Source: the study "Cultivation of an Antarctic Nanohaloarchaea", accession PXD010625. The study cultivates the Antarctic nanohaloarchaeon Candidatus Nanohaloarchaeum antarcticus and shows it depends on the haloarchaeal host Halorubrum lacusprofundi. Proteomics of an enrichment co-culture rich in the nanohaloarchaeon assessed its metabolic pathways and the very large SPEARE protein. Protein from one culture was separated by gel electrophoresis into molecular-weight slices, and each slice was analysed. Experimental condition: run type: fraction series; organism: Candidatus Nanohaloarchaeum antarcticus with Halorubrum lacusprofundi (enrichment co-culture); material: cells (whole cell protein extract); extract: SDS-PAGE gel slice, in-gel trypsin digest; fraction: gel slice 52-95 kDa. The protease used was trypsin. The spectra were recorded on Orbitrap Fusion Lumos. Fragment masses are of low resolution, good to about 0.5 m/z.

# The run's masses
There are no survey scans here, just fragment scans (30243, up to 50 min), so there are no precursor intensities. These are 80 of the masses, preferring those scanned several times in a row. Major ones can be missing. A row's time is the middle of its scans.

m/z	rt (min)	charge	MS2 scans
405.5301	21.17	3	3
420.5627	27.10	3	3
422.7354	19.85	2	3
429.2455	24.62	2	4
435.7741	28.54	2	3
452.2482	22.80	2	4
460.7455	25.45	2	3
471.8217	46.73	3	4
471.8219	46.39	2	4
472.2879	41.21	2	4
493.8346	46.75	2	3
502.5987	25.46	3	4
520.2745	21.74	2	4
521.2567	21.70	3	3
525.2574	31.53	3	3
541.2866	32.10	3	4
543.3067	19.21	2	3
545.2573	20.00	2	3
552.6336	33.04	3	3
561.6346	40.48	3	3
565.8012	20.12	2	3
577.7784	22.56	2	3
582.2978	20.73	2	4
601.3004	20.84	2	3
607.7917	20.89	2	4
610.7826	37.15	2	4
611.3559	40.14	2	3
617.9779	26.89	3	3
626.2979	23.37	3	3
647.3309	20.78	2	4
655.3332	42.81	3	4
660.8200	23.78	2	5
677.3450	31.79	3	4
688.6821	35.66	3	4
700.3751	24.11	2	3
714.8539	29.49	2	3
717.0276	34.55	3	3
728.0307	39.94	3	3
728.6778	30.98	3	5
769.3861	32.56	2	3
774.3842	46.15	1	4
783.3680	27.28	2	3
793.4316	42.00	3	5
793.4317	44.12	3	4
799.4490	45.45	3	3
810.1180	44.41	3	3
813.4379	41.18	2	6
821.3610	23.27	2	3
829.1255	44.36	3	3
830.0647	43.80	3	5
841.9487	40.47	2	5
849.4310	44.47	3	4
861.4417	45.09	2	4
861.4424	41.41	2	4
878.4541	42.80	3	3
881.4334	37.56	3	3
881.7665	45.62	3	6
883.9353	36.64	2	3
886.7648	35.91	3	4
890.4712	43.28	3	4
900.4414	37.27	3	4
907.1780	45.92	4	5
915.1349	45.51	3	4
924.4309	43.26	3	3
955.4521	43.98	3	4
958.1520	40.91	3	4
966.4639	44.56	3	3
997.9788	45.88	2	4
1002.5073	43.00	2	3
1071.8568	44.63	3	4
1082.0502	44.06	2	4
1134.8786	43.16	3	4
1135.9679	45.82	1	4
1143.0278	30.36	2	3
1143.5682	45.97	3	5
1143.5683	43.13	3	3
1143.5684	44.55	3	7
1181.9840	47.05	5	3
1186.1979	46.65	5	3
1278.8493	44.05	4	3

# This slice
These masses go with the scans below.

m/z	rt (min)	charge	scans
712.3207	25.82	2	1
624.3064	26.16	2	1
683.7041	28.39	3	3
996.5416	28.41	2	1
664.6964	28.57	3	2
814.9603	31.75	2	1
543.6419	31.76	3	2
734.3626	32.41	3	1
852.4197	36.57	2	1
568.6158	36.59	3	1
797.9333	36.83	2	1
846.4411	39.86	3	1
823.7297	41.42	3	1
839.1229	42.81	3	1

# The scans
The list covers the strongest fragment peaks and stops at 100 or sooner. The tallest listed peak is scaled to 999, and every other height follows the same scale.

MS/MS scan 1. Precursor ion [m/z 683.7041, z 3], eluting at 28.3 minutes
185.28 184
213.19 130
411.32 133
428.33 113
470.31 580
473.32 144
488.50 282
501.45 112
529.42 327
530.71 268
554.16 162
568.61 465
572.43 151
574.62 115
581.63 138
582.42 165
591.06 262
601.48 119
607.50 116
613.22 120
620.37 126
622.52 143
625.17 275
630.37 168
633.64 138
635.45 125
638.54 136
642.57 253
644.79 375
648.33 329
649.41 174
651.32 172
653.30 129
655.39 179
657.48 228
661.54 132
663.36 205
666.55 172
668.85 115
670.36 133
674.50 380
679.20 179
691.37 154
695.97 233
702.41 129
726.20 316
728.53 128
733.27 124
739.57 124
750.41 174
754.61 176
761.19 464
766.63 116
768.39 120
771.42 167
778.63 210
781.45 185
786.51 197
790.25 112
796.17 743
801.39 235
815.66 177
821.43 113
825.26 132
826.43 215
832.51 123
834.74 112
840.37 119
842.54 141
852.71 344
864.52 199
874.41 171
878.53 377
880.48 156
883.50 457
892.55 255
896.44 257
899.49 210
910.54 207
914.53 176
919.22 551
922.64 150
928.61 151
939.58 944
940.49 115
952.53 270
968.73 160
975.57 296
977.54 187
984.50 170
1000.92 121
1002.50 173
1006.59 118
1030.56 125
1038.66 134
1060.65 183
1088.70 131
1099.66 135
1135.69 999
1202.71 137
Ions assigned: y5 = 529.42 | y6 = 657.48 | y7 = 771.42 | y8 = 842.54 | y9 = 939.58 | y9(2+) = 470.31 | y10 = 1038.66 | y11 = 1135.69 | y11(2+) = 568.61 | y12(2+) = 625.17 | y14(2+) = 726.20 | y17(2+) = 919.22 | y18(2+) = 968.73 | b2 = 213.19 | b7 = 801.39 | b8 = 914.53 | b14(2+) = 761.19 | b8-H2O = 896.44 | a2 = 185.28 | y9+i = 940.49
Sequence: IVE[Carbamidomethyl]EASDIPVPANKPVTGR
Probability: 35%
Also possible: IVEE[Carbamidomethyl]ASDIPVPANKPVTGR 25%; IVEEASD[Carbamidomethyl]IPVPANKPVTGR 10%; other 30%
Positional isomers that this scan does not fully resolve.

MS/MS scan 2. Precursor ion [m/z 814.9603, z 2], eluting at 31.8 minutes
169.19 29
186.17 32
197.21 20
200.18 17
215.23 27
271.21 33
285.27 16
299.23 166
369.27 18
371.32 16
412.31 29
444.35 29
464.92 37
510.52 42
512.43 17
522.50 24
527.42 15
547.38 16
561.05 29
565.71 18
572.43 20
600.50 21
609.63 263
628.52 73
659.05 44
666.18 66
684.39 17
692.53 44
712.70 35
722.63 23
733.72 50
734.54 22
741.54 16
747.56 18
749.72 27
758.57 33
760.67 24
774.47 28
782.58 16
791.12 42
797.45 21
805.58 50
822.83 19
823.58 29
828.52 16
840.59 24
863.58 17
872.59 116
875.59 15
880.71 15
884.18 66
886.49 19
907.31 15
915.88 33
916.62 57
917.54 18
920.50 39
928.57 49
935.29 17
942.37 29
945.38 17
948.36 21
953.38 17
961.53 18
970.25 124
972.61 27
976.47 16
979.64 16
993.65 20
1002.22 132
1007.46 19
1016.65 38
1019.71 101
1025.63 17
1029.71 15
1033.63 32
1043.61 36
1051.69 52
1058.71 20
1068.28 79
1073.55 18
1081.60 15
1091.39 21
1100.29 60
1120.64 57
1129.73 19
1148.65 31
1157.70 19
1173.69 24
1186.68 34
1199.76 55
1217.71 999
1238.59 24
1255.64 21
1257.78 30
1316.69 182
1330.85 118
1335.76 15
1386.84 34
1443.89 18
Ions assigned: y4 = 444.35 | y5 = 572.43 | y7 = 758.57 | y9 = 872.59 | y10 = 1019.71 | y10(2+) = 510.52 | y11 = 1120.64 | y11(2+) = 561.05 | y12 = 1217.71 | y12(2+) = 609.63 | y13 = 1330.85 | y14(2+) = 722.63 | b2 = 186.17 | b3 = 299.23 | b4 = 412.31 | y12-H2O = 1199.76 | b2-NH3 = 169.19 | a3 = 271.21
Sequence: NALLPTFGGSVKPTAR
Probability: 99%

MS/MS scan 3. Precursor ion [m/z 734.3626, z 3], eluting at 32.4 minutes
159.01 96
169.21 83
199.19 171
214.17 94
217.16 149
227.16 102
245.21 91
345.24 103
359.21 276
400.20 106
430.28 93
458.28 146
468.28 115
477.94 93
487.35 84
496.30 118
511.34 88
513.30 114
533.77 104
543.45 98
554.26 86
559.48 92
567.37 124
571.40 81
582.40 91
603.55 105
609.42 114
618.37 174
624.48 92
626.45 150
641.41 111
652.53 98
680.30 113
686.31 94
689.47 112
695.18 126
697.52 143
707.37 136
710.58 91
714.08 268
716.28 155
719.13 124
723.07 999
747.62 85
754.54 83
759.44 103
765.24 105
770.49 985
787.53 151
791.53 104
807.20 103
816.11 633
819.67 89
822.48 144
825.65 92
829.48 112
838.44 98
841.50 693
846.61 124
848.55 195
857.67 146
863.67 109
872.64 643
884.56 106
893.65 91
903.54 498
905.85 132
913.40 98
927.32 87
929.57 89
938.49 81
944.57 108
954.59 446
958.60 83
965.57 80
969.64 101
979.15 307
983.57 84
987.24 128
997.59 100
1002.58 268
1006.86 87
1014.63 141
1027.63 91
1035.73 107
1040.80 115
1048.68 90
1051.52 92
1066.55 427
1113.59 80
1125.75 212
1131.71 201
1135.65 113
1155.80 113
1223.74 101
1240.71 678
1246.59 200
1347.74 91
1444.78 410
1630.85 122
Ions assigned: no assignments
Sequence: unknown

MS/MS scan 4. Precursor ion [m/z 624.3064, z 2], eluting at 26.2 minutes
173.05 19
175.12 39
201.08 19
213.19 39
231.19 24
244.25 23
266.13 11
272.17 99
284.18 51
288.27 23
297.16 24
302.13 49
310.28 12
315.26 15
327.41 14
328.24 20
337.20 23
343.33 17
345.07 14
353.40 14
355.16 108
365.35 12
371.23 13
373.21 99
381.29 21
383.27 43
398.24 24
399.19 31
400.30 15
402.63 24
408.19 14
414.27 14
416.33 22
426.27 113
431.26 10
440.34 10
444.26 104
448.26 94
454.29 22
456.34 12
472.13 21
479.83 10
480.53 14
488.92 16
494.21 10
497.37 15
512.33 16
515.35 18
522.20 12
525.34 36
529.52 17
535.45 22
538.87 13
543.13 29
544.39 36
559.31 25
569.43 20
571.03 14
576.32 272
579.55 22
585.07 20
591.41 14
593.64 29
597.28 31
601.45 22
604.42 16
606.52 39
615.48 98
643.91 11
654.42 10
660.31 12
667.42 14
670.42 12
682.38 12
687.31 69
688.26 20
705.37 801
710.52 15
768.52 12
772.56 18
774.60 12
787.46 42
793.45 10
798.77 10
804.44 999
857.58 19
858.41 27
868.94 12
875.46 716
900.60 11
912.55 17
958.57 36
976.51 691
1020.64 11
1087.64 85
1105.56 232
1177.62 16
Ions assigned: y1 = 175.12 | y2 = 288.27 | y3 = 448.26 | y4 = 576.32 | y5 = 705.37 | y6 = 804.44 | y6(2+) = 402.63 | y7 = 875.46 | y8 = 976.51 | y9 = 1105.56 | b3 = 272.17 | b4 = 373.21 | b5 = 444.26 | y4-NH3 = 559.31 | y5-H2O = 687.31 | y6-NH3 = 787.46 | y7-NH3 = 858.41 | y8-H2O = 958.57 | y9-H2O = 1087.64 | b4-H2O = 355.16 | b5-H2O = 426.27 | b6-H2O = 525.34 | a3 = 244.25 | a5 = 416.33 | parent-H2O(2+) = 615.48
Sequence: AAETAVEQC[Carbamidomethyl]LR
Probability: 99%

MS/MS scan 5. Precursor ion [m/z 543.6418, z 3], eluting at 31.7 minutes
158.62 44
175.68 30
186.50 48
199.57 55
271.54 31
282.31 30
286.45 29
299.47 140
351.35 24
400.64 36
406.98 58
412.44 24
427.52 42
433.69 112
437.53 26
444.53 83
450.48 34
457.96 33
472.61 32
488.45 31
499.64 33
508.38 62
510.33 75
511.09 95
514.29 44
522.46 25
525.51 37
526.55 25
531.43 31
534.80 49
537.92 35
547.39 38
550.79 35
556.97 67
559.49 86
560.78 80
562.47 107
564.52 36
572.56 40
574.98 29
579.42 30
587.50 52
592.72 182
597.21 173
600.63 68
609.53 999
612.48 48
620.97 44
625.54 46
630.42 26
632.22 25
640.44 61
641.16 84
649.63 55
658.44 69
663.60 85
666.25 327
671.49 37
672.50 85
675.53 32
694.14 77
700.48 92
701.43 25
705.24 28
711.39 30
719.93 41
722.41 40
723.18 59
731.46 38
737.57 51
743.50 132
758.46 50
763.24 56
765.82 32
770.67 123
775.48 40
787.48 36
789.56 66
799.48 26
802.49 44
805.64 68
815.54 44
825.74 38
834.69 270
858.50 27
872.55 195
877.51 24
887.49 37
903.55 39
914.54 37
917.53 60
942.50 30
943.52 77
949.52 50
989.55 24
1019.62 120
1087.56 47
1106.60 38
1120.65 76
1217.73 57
The same neutral mass as scan 2, in a different charge state and at about the same time. Shared peaks include that scan's y7, y9, y10, y10(2+), y11, y11(2+), y12 and y12(2+).
Ions assigned: y6 = 671.49 | y7 = 758.46 | y8 = 815.54 | y9 = 872.55 | y10 = 1019.62 | y10(2+) = 510.33 | y11 = 1120.65 | y11(2+) = 560.78 | y12 = 1217.73 | y12(2+) = 609.53 | y13(2+) = 666.25 | y13(3+) = 444.53
Sequence: NALLPTFGGSVKPTAR
Probability: 99%

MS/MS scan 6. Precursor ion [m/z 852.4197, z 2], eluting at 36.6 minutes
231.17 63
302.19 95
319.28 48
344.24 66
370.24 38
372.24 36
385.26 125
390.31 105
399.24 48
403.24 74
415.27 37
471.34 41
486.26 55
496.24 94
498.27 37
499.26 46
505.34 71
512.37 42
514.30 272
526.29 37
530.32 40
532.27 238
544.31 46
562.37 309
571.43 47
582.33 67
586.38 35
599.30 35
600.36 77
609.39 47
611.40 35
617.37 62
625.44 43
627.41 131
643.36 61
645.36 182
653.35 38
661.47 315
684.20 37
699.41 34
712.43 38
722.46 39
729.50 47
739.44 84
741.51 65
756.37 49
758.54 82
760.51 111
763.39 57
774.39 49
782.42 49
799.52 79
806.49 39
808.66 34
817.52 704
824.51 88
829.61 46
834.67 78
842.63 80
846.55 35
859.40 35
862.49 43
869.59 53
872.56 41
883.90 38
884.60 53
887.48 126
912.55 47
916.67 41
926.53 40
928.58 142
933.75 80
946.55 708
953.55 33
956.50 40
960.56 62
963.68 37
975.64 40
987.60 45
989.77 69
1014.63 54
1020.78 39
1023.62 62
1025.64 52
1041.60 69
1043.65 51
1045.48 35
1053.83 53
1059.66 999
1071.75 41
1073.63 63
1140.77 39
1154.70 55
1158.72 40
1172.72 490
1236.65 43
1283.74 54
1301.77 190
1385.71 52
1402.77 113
Ions assigned: y3 = 319.28 | y4 = 390.31 | y5 = 505.34 | y6 = 562.37 | y7 = 661.47 | y8 = 760.51 | y9 = 817.52 | y10 = 946.55 | y11 = 1059.66 | y12 = 1172.72 | y13 = 1301.77 | y14 = 1402.77 | b3 = 302.19 | b4 = 403.24 | b5 = 532.27 | b6 = 645.36 | b7 = 758.54 | b8 = 887.48 | b10 = 1043.65 | b14 = 1385.71 | y6-H2O = 544.31 | y9-H2O = 799.52 | y10-H2O = 928.58 | y11-H2O = 1041.60 | y12-H2O = 1154.70 | y13-H2O = 1283.74 | b4-H2O = 385.26 | b5-H2O = 514.30 | b6-H2O = 627.41 | b9-H2O = 926.53 | b10-H2O = 1025.64 | a6 = 617.37
Sequence: DGETEILEGVVGDATAK
Probability: 99%

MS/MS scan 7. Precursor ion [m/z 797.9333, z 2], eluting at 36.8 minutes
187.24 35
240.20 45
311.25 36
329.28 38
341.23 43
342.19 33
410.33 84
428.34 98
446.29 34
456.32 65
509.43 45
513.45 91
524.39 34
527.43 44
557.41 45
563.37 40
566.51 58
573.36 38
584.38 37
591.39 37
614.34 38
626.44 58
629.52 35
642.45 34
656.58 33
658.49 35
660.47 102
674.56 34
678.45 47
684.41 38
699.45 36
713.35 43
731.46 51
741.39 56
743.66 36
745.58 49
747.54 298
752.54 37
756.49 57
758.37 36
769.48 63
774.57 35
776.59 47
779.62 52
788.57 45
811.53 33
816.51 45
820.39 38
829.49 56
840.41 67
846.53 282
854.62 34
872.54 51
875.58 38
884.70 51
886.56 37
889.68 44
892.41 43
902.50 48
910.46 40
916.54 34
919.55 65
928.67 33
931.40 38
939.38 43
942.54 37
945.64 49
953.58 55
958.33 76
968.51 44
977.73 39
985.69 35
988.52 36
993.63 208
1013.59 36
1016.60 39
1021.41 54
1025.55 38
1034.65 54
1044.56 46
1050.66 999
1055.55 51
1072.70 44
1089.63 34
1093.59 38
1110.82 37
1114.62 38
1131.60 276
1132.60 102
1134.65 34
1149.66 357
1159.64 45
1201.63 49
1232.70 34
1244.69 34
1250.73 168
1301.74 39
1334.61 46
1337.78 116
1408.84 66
Ions assigned: y4 = 456.32 | y5 = 513.45 | y6 = 660.47 | y7 = 747.54 | y8 = 846.53 | y9 = 993.63 | y10 = 1050.66 | y11 = 1149.66 | y12 = 1250.73 | y13 = 1337.78 | y14 = 1408.84 | b2 = 187.24 | b5 = 446.29 | y6-H2O = 642.45 | y8-NH3 = 829.49 | b3-H2O = 240.20 | b5-H2O = 428.34 | b6-H2O = 527.43 | b7-H2O = 584.38 | b8-H2O = 731.46
Sequence: VSASTVGFVSFGPIAR
Probability: 99%

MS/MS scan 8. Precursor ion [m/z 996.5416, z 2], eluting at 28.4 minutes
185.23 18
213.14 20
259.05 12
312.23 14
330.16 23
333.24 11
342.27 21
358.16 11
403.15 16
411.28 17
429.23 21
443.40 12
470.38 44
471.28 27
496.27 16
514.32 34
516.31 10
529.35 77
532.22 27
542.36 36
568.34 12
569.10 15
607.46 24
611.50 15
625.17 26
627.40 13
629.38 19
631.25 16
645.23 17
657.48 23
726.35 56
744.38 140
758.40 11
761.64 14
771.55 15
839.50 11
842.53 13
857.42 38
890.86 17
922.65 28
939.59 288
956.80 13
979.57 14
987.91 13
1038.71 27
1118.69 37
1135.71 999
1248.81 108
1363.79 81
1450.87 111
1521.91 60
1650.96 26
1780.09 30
Ions assigned: y3 = 333.24 | y5 = 529.35 | y6 = 657.48 | y7 = 771.55 | y8 = 842.53 | y9 = 939.59 | y9(2+) = 470.38 | y10 = 1038.71 | y11 = 1135.71 | y12 = 1248.81 | y12(2+) = 625.17 | y13 = 1363.79 | y14 = 1450.87 | y15 = 1521.91 | y16 = 1650.96 | y17 = 1780.09 | b2 = 213.14 | b3 = 342.27 | b4 = 471.28 | b5 = 542.36 | b6 = 629.38 | b7 = 744.38 | b8 = 857.42 | y9-NH3 = 922.65 | y11-NH3 = 1118.69 | b7-H2O = 726.35 | b8-H2O = 839.50 | a2 = 185.23 | a5 = 514.32
Sequence: IVEEASDIPVPANKPVTGR
Probability: 99%

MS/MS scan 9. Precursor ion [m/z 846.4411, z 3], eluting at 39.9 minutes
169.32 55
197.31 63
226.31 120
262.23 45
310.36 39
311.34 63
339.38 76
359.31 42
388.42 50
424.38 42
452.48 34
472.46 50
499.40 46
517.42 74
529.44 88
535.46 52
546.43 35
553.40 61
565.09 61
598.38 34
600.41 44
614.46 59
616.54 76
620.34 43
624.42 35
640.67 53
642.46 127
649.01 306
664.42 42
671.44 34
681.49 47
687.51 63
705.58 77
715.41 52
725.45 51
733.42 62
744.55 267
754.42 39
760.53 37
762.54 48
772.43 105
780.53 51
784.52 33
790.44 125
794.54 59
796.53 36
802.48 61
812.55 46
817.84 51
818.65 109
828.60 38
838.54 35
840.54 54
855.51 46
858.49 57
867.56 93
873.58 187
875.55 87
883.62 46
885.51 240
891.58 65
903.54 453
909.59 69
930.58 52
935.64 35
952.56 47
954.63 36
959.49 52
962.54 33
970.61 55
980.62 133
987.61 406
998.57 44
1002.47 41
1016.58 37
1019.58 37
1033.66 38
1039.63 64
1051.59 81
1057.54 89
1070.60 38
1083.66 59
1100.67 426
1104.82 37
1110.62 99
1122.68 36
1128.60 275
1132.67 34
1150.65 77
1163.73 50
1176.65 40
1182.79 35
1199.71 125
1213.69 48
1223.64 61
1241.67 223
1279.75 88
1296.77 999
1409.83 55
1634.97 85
Ions assigned: y4 = 388.42 | y5 = 517.42 | y6 = 616.54 | y7 = 687.51 | y8 = 744.55 | y9 = 873.58 | y10 = 987.61 | y11 = 1100.67 | y12 = 1199.71 | y12(2+) = 600.41 | y13 = 1296.77 | y13(2+) = 649.01 | y14 = 1409.83 | y14(2+) = 705.58 | y17 = 1634.97 | b2 = 262.23 | b3 = 359.31 | b5 = 620.34 | b6 = 733.42 | b7 = 790.44 | b10 = 1057.54 | b10(2+) = 529.44 | b11 = 1128.60 | b12 = 1241.67 | y5-H2O = 499.40 | y6-H2O = 598.38 | y9-H2O = 855.51 | y11-NH3 = 1083.66 | y13-NH3 = 1279.75 | b6-H2O = 715.41 | b7-H2O = 772.43 | b8-H2O = 885.51 | b11-H2O = 1110.62 | b12-H2O = 1223.64 | a8 = 875.55
Sequence: TC[Carbamidomethyl]PTC[Carbamidomethyl]LGLPGALPVLNEGAVEAAVK
Probability: 99%

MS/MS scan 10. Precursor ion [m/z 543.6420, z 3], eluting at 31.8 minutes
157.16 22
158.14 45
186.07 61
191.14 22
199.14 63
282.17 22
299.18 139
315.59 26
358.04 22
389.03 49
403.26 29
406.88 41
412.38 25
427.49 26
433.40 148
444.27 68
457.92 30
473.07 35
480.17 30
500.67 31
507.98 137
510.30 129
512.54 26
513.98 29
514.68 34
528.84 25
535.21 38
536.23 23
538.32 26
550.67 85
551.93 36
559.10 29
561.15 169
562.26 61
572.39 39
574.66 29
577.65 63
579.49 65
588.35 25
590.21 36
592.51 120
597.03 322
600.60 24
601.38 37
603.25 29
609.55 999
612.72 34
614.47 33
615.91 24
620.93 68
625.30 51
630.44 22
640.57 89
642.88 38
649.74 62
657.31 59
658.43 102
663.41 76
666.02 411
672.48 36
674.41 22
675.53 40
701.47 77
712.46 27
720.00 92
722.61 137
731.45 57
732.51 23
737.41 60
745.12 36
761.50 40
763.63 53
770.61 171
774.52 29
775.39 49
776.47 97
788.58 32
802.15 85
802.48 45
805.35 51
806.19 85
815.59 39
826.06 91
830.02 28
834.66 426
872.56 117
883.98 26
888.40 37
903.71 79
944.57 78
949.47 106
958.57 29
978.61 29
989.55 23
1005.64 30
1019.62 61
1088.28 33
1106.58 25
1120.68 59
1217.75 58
The same precursor as scan 5 and at about the same time. Shared peaks include scan 5's y9, y10, y10(2+), y11, y11(2+), y12, y12(2+) and y13(2+).
Ions assigned: y4 = 444.27 | y5 = 572.39 | y8 = 815.59 | y9 = 872.56 | y10 = 1019.62 | y10(2+) = 510.30 | y11 = 1120.68 | y11(2+) = 561.15 | y12 = 1217.75 | y12(2+) = 609.55 | y13(2+) = 666.02 | y14(2+) = 722.61 | b2 = 186.07 | b3 = 299.18 | b4 = 412.38 | b10 = 958.57 | b6-H2O = 592.51
Sequence: NALLPTFGGSVKPTAR
Probability: 99%

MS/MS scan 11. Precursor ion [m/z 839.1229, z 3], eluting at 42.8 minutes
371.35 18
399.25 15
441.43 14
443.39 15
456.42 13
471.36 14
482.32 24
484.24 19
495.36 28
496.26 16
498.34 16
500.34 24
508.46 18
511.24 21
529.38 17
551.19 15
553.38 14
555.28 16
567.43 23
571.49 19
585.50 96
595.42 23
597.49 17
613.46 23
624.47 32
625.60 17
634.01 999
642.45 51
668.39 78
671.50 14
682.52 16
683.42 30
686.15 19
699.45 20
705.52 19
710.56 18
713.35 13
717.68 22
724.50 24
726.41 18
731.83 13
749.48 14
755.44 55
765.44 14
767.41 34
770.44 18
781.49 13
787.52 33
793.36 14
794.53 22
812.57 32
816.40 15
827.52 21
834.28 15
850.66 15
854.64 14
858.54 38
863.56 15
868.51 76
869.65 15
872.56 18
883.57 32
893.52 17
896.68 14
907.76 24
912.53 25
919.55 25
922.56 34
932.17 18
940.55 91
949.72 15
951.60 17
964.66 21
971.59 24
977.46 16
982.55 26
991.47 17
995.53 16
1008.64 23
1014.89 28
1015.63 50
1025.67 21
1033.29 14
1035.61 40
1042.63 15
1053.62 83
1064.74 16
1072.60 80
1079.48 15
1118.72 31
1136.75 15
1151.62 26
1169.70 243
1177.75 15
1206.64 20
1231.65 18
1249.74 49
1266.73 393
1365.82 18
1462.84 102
Ions assigned: y5 = 567.43 | y6 = 668.39 | y7 = 767.41 | y8 = 868.51 | y9 = 1015.63 | y10 = 1072.60 | y11 = 1169.70 | y11(2+) = 585.50 | y12 = 1266.73 | y12(2+) = 634.01 | y13(2+) = 683.42 | y14 = 1462.84 | b7 = 642.45 | b8 = 755.44 | b9 = 812.57 | b10 = 883.57 | b11 = 940.55 | b12 = 1053.62 | b14 = 1249.74 | y11-H2O = 1151.62 | b6-H2O = 511.24 | b7-H2O = 624.47 | b9-H2O = 794.53 | b11-H2O = 922.56 | b12-H2O = 1035.61 | a11 = 912.53 | a12 = 1025.67 | b7-H2O+i = 625.60 | y8+i = 869.65
Sequence: AASLGELIGAGLPVPPGFTVTAGTYR
Probability: 99%

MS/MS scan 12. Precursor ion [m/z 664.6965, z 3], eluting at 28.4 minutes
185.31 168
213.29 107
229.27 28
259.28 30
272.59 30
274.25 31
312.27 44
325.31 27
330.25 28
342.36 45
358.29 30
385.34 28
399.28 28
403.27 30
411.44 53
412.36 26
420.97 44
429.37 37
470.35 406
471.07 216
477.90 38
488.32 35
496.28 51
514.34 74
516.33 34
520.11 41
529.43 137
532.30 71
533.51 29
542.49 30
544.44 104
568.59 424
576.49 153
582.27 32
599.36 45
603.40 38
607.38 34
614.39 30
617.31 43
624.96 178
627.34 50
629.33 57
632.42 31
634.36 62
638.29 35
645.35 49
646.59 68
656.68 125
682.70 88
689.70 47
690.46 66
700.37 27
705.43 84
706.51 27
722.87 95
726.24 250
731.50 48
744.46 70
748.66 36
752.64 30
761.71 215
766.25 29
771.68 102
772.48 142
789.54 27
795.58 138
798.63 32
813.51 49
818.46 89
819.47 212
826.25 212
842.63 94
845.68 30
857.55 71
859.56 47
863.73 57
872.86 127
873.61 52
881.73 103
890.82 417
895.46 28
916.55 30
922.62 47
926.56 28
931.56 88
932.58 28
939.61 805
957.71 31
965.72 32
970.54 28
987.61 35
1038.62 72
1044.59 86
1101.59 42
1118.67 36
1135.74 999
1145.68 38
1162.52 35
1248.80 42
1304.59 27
The same neutral mass as scan 8, at another charge and at about the same time. Shared peaks include scan 8's y7, y8, y9, y9(2+), y10, y11, y12 and y12(2+).
Ions assigned: y5 = 529.43 | y7 = 771.68 | y8 = 842.63 | y9 = 939.61 | y9(2+) = 470.35 | y10 = 1038.62 | y11 = 1135.74 | y11(2+) = 568.59 | y12 = 1248.80 | y12(2+) = 624.96 | y13(2+) = 682.70 | y14(2+) = 726.24 | y15(2+) = 761.71 | y16(2+) = 826.25 | y17(2+) = 890.82 | b2 = 213.29 | b3 = 342.36 | b5 = 542.49 | b6 = 629.33 | b7 = 744.46 | b8 = 857.55 | a2 = 185.31
Sequence: IVEEASDIPVPANKPVTGR
Probability: 99%

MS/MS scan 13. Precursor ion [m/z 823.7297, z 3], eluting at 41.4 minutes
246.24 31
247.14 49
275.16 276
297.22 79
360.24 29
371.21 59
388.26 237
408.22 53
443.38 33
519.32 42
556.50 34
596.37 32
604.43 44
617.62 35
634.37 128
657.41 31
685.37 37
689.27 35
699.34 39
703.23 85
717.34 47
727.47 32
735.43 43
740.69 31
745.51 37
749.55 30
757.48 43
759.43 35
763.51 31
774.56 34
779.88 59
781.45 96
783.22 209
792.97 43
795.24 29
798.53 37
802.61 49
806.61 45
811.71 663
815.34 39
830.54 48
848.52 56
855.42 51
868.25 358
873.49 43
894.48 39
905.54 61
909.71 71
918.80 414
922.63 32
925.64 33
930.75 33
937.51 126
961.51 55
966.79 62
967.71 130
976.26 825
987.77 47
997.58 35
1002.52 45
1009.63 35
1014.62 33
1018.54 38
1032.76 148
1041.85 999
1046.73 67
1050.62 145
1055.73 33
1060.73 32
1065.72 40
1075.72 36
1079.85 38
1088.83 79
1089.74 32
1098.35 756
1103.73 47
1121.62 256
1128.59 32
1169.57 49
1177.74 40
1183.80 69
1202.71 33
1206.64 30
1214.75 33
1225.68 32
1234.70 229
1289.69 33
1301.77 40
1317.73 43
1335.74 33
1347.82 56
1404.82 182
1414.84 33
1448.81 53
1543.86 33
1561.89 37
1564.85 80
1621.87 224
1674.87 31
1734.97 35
Ions assigned: y3 = 408.22 | y5 = 634.37 | y6 = 781.45 | y7 = 937.51 | y8 = 1050.62 | y9 = 1121.62 | y10 = 1234.70 | y11 = 1347.82 | y12 = 1404.82 | y12(2+) = 703.23 | y13 = 1564.85 | y13(2+) = 783.22 | y14 = 1621.87 | y14(2+) = 811.71 | y15 = 1734.97 | y15(2+) = 868.25 | y17(2+) = 976.26 | y18(2+) = 1041.85 | y19(2+) = 1098.35 | b2 = 275.16 | b3 = 388.26 | b6 = 735.43 | b7 = 848.52 | b8 = 905.54 | y18-H2O(2+) = 1032.76 | b3-NH3 = 371.21 | b6-H2O = 717.34 | a2 = 247.14 | a3 = 360.24 | y16(2+) or b16(2+) = 918.80
Sequence: NC[Carbamidomethyl]LMDTLGC[Carbamidomethyl]GLLALRFPEC[Carbamidomethyl]TK
Probability: 99%

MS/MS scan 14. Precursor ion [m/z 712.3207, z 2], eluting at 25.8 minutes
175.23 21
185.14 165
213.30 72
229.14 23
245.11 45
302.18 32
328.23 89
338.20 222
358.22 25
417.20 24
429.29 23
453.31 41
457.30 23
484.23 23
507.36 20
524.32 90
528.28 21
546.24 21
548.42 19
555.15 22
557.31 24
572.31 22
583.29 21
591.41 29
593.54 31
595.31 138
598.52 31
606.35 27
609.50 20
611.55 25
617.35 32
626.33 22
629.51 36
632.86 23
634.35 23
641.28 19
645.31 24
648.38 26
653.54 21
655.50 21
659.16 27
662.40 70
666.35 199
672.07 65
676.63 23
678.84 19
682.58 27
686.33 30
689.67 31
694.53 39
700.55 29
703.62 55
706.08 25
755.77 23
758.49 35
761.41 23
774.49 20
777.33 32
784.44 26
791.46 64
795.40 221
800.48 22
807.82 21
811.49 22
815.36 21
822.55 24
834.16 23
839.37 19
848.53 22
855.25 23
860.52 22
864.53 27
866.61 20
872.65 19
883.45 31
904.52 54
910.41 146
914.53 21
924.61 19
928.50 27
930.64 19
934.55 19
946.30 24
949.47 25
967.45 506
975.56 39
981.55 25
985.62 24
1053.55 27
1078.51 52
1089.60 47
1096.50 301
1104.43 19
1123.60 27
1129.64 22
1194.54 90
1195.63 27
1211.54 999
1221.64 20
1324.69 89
Ions assigned: y1 = 175.23 | y2 = 338.20 | y3 = 453.31 | y4 = 524.32 | y5 = 595.31 | y6 = 666.35 | y7 = 795.40 | y8 = 910.41 | y9 = 967.45 | y10 = 1096.50 | y11 = 1211.54 | y12 = 1324.69 | b2 = 213.30 | b3 = 328.23 | b4 = 457.30 | b7 = 758.49 | y6-H2O = 648.38 | y7-H2O = 777.33 | y9-H2O = 949.47 | y10-H2O = 1078.51 | y11-NH3 = 1194.54 | a2 = 185.14 | a4 = 429.29 | y11-NH3+i = 1195.63
Sequence: VLDEGDEAAADYR
Probability: 99%

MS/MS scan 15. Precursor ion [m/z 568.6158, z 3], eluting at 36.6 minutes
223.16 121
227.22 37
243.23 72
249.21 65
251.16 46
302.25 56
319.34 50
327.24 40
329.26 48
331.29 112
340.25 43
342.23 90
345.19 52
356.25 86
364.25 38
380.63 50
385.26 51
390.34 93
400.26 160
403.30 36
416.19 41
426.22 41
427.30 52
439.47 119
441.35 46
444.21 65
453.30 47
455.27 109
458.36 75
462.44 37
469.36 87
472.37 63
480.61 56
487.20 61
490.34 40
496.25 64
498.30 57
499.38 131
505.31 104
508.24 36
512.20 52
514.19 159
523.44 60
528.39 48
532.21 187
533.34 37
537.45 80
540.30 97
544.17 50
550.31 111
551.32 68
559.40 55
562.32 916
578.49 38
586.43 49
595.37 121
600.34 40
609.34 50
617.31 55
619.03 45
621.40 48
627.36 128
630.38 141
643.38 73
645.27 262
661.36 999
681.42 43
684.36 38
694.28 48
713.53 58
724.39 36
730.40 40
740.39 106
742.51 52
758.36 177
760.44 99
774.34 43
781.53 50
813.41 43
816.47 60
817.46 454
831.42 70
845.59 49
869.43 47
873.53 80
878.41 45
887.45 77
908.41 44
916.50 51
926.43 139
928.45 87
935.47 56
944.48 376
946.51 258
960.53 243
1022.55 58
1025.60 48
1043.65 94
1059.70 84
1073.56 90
The same neutral mass as scan 6, at another charge and at about the same time. The peaks in common include scan 6's y4, y5, y6, y7, y8, y9, y10 and y11.
Ions assigned: y4 = 390.34 | y5 = 505.31 | y6 = 562.32 | y7 = 661.36 | y7(2+) = 331.29 | y8 = 760.44 | y9 = 817.46 | y10 = 946.51 | y11 = 1059.70 | b5 = 532.21 | b6 = 645.27 | b7 = 758.36 | b8 = 887.45 | b9 = 944.48 | b10 = 1043.65 | y9-H2O(2+) = 400.26 | y10-H2O = 928.45 | b5-H2O = 514.19 | b6-H2O = 627.36 | b7-H2O = 740.39 | b8-H2O = 869.43 | b9-H2O = 926.43 | b5+i = 533.34
Sequence: DGETEILEGVVGDATAK
Probability: 99%

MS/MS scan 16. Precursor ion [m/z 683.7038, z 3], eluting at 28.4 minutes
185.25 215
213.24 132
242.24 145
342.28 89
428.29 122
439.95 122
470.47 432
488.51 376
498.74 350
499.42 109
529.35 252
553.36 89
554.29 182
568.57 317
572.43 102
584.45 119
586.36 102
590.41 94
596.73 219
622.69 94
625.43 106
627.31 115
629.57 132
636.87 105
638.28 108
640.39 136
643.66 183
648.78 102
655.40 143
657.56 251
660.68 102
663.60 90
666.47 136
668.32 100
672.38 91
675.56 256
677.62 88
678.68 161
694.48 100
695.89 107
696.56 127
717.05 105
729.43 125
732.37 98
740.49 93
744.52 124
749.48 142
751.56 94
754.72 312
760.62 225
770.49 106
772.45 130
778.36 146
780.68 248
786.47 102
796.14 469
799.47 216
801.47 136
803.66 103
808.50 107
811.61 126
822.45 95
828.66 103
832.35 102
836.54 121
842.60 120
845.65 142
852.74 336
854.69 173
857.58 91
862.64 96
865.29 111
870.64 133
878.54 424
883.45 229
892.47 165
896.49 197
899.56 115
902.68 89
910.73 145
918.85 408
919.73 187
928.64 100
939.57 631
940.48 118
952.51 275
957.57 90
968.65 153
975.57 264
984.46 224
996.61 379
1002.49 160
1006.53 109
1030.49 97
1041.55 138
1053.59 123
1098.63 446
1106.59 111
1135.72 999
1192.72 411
Ions assigned: no assignments
Sequence: unknown

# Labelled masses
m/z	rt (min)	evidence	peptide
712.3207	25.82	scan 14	VLDEGDEAAADYR
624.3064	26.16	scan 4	AAETAVEQC[Carbamidomethyl]LR
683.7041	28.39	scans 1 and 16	IVE[Carbamidomethyl]EASDIPVPANKPVTGR (only a guess)
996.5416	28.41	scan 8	IVEEASDIPVPANKPVTGR
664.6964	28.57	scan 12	IVEEASDIPVPANKPVTGR
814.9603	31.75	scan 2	NALLPTFGGSVKPTAR
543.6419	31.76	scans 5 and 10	NALLPTFGGSVKPTAR
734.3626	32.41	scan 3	unknown
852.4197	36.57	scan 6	DGETEILEGVVGDATAK
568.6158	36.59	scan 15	DGETEILEGVVGDATAK
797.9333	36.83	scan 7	VSASTVGFVSFGPIAR
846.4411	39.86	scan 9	TC[Carbamidomethyl]PTC[Carbamidomethyl]LGLPGALPVLNEGAVEAAVK
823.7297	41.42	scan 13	NC[Carbamidomethyl]LMDTLGC[Carbamidomethyl]GLLALRFPEC[Carbamidomethyl]TK
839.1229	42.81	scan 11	AASLGELIGAGLPVPPGFTVTAGTYR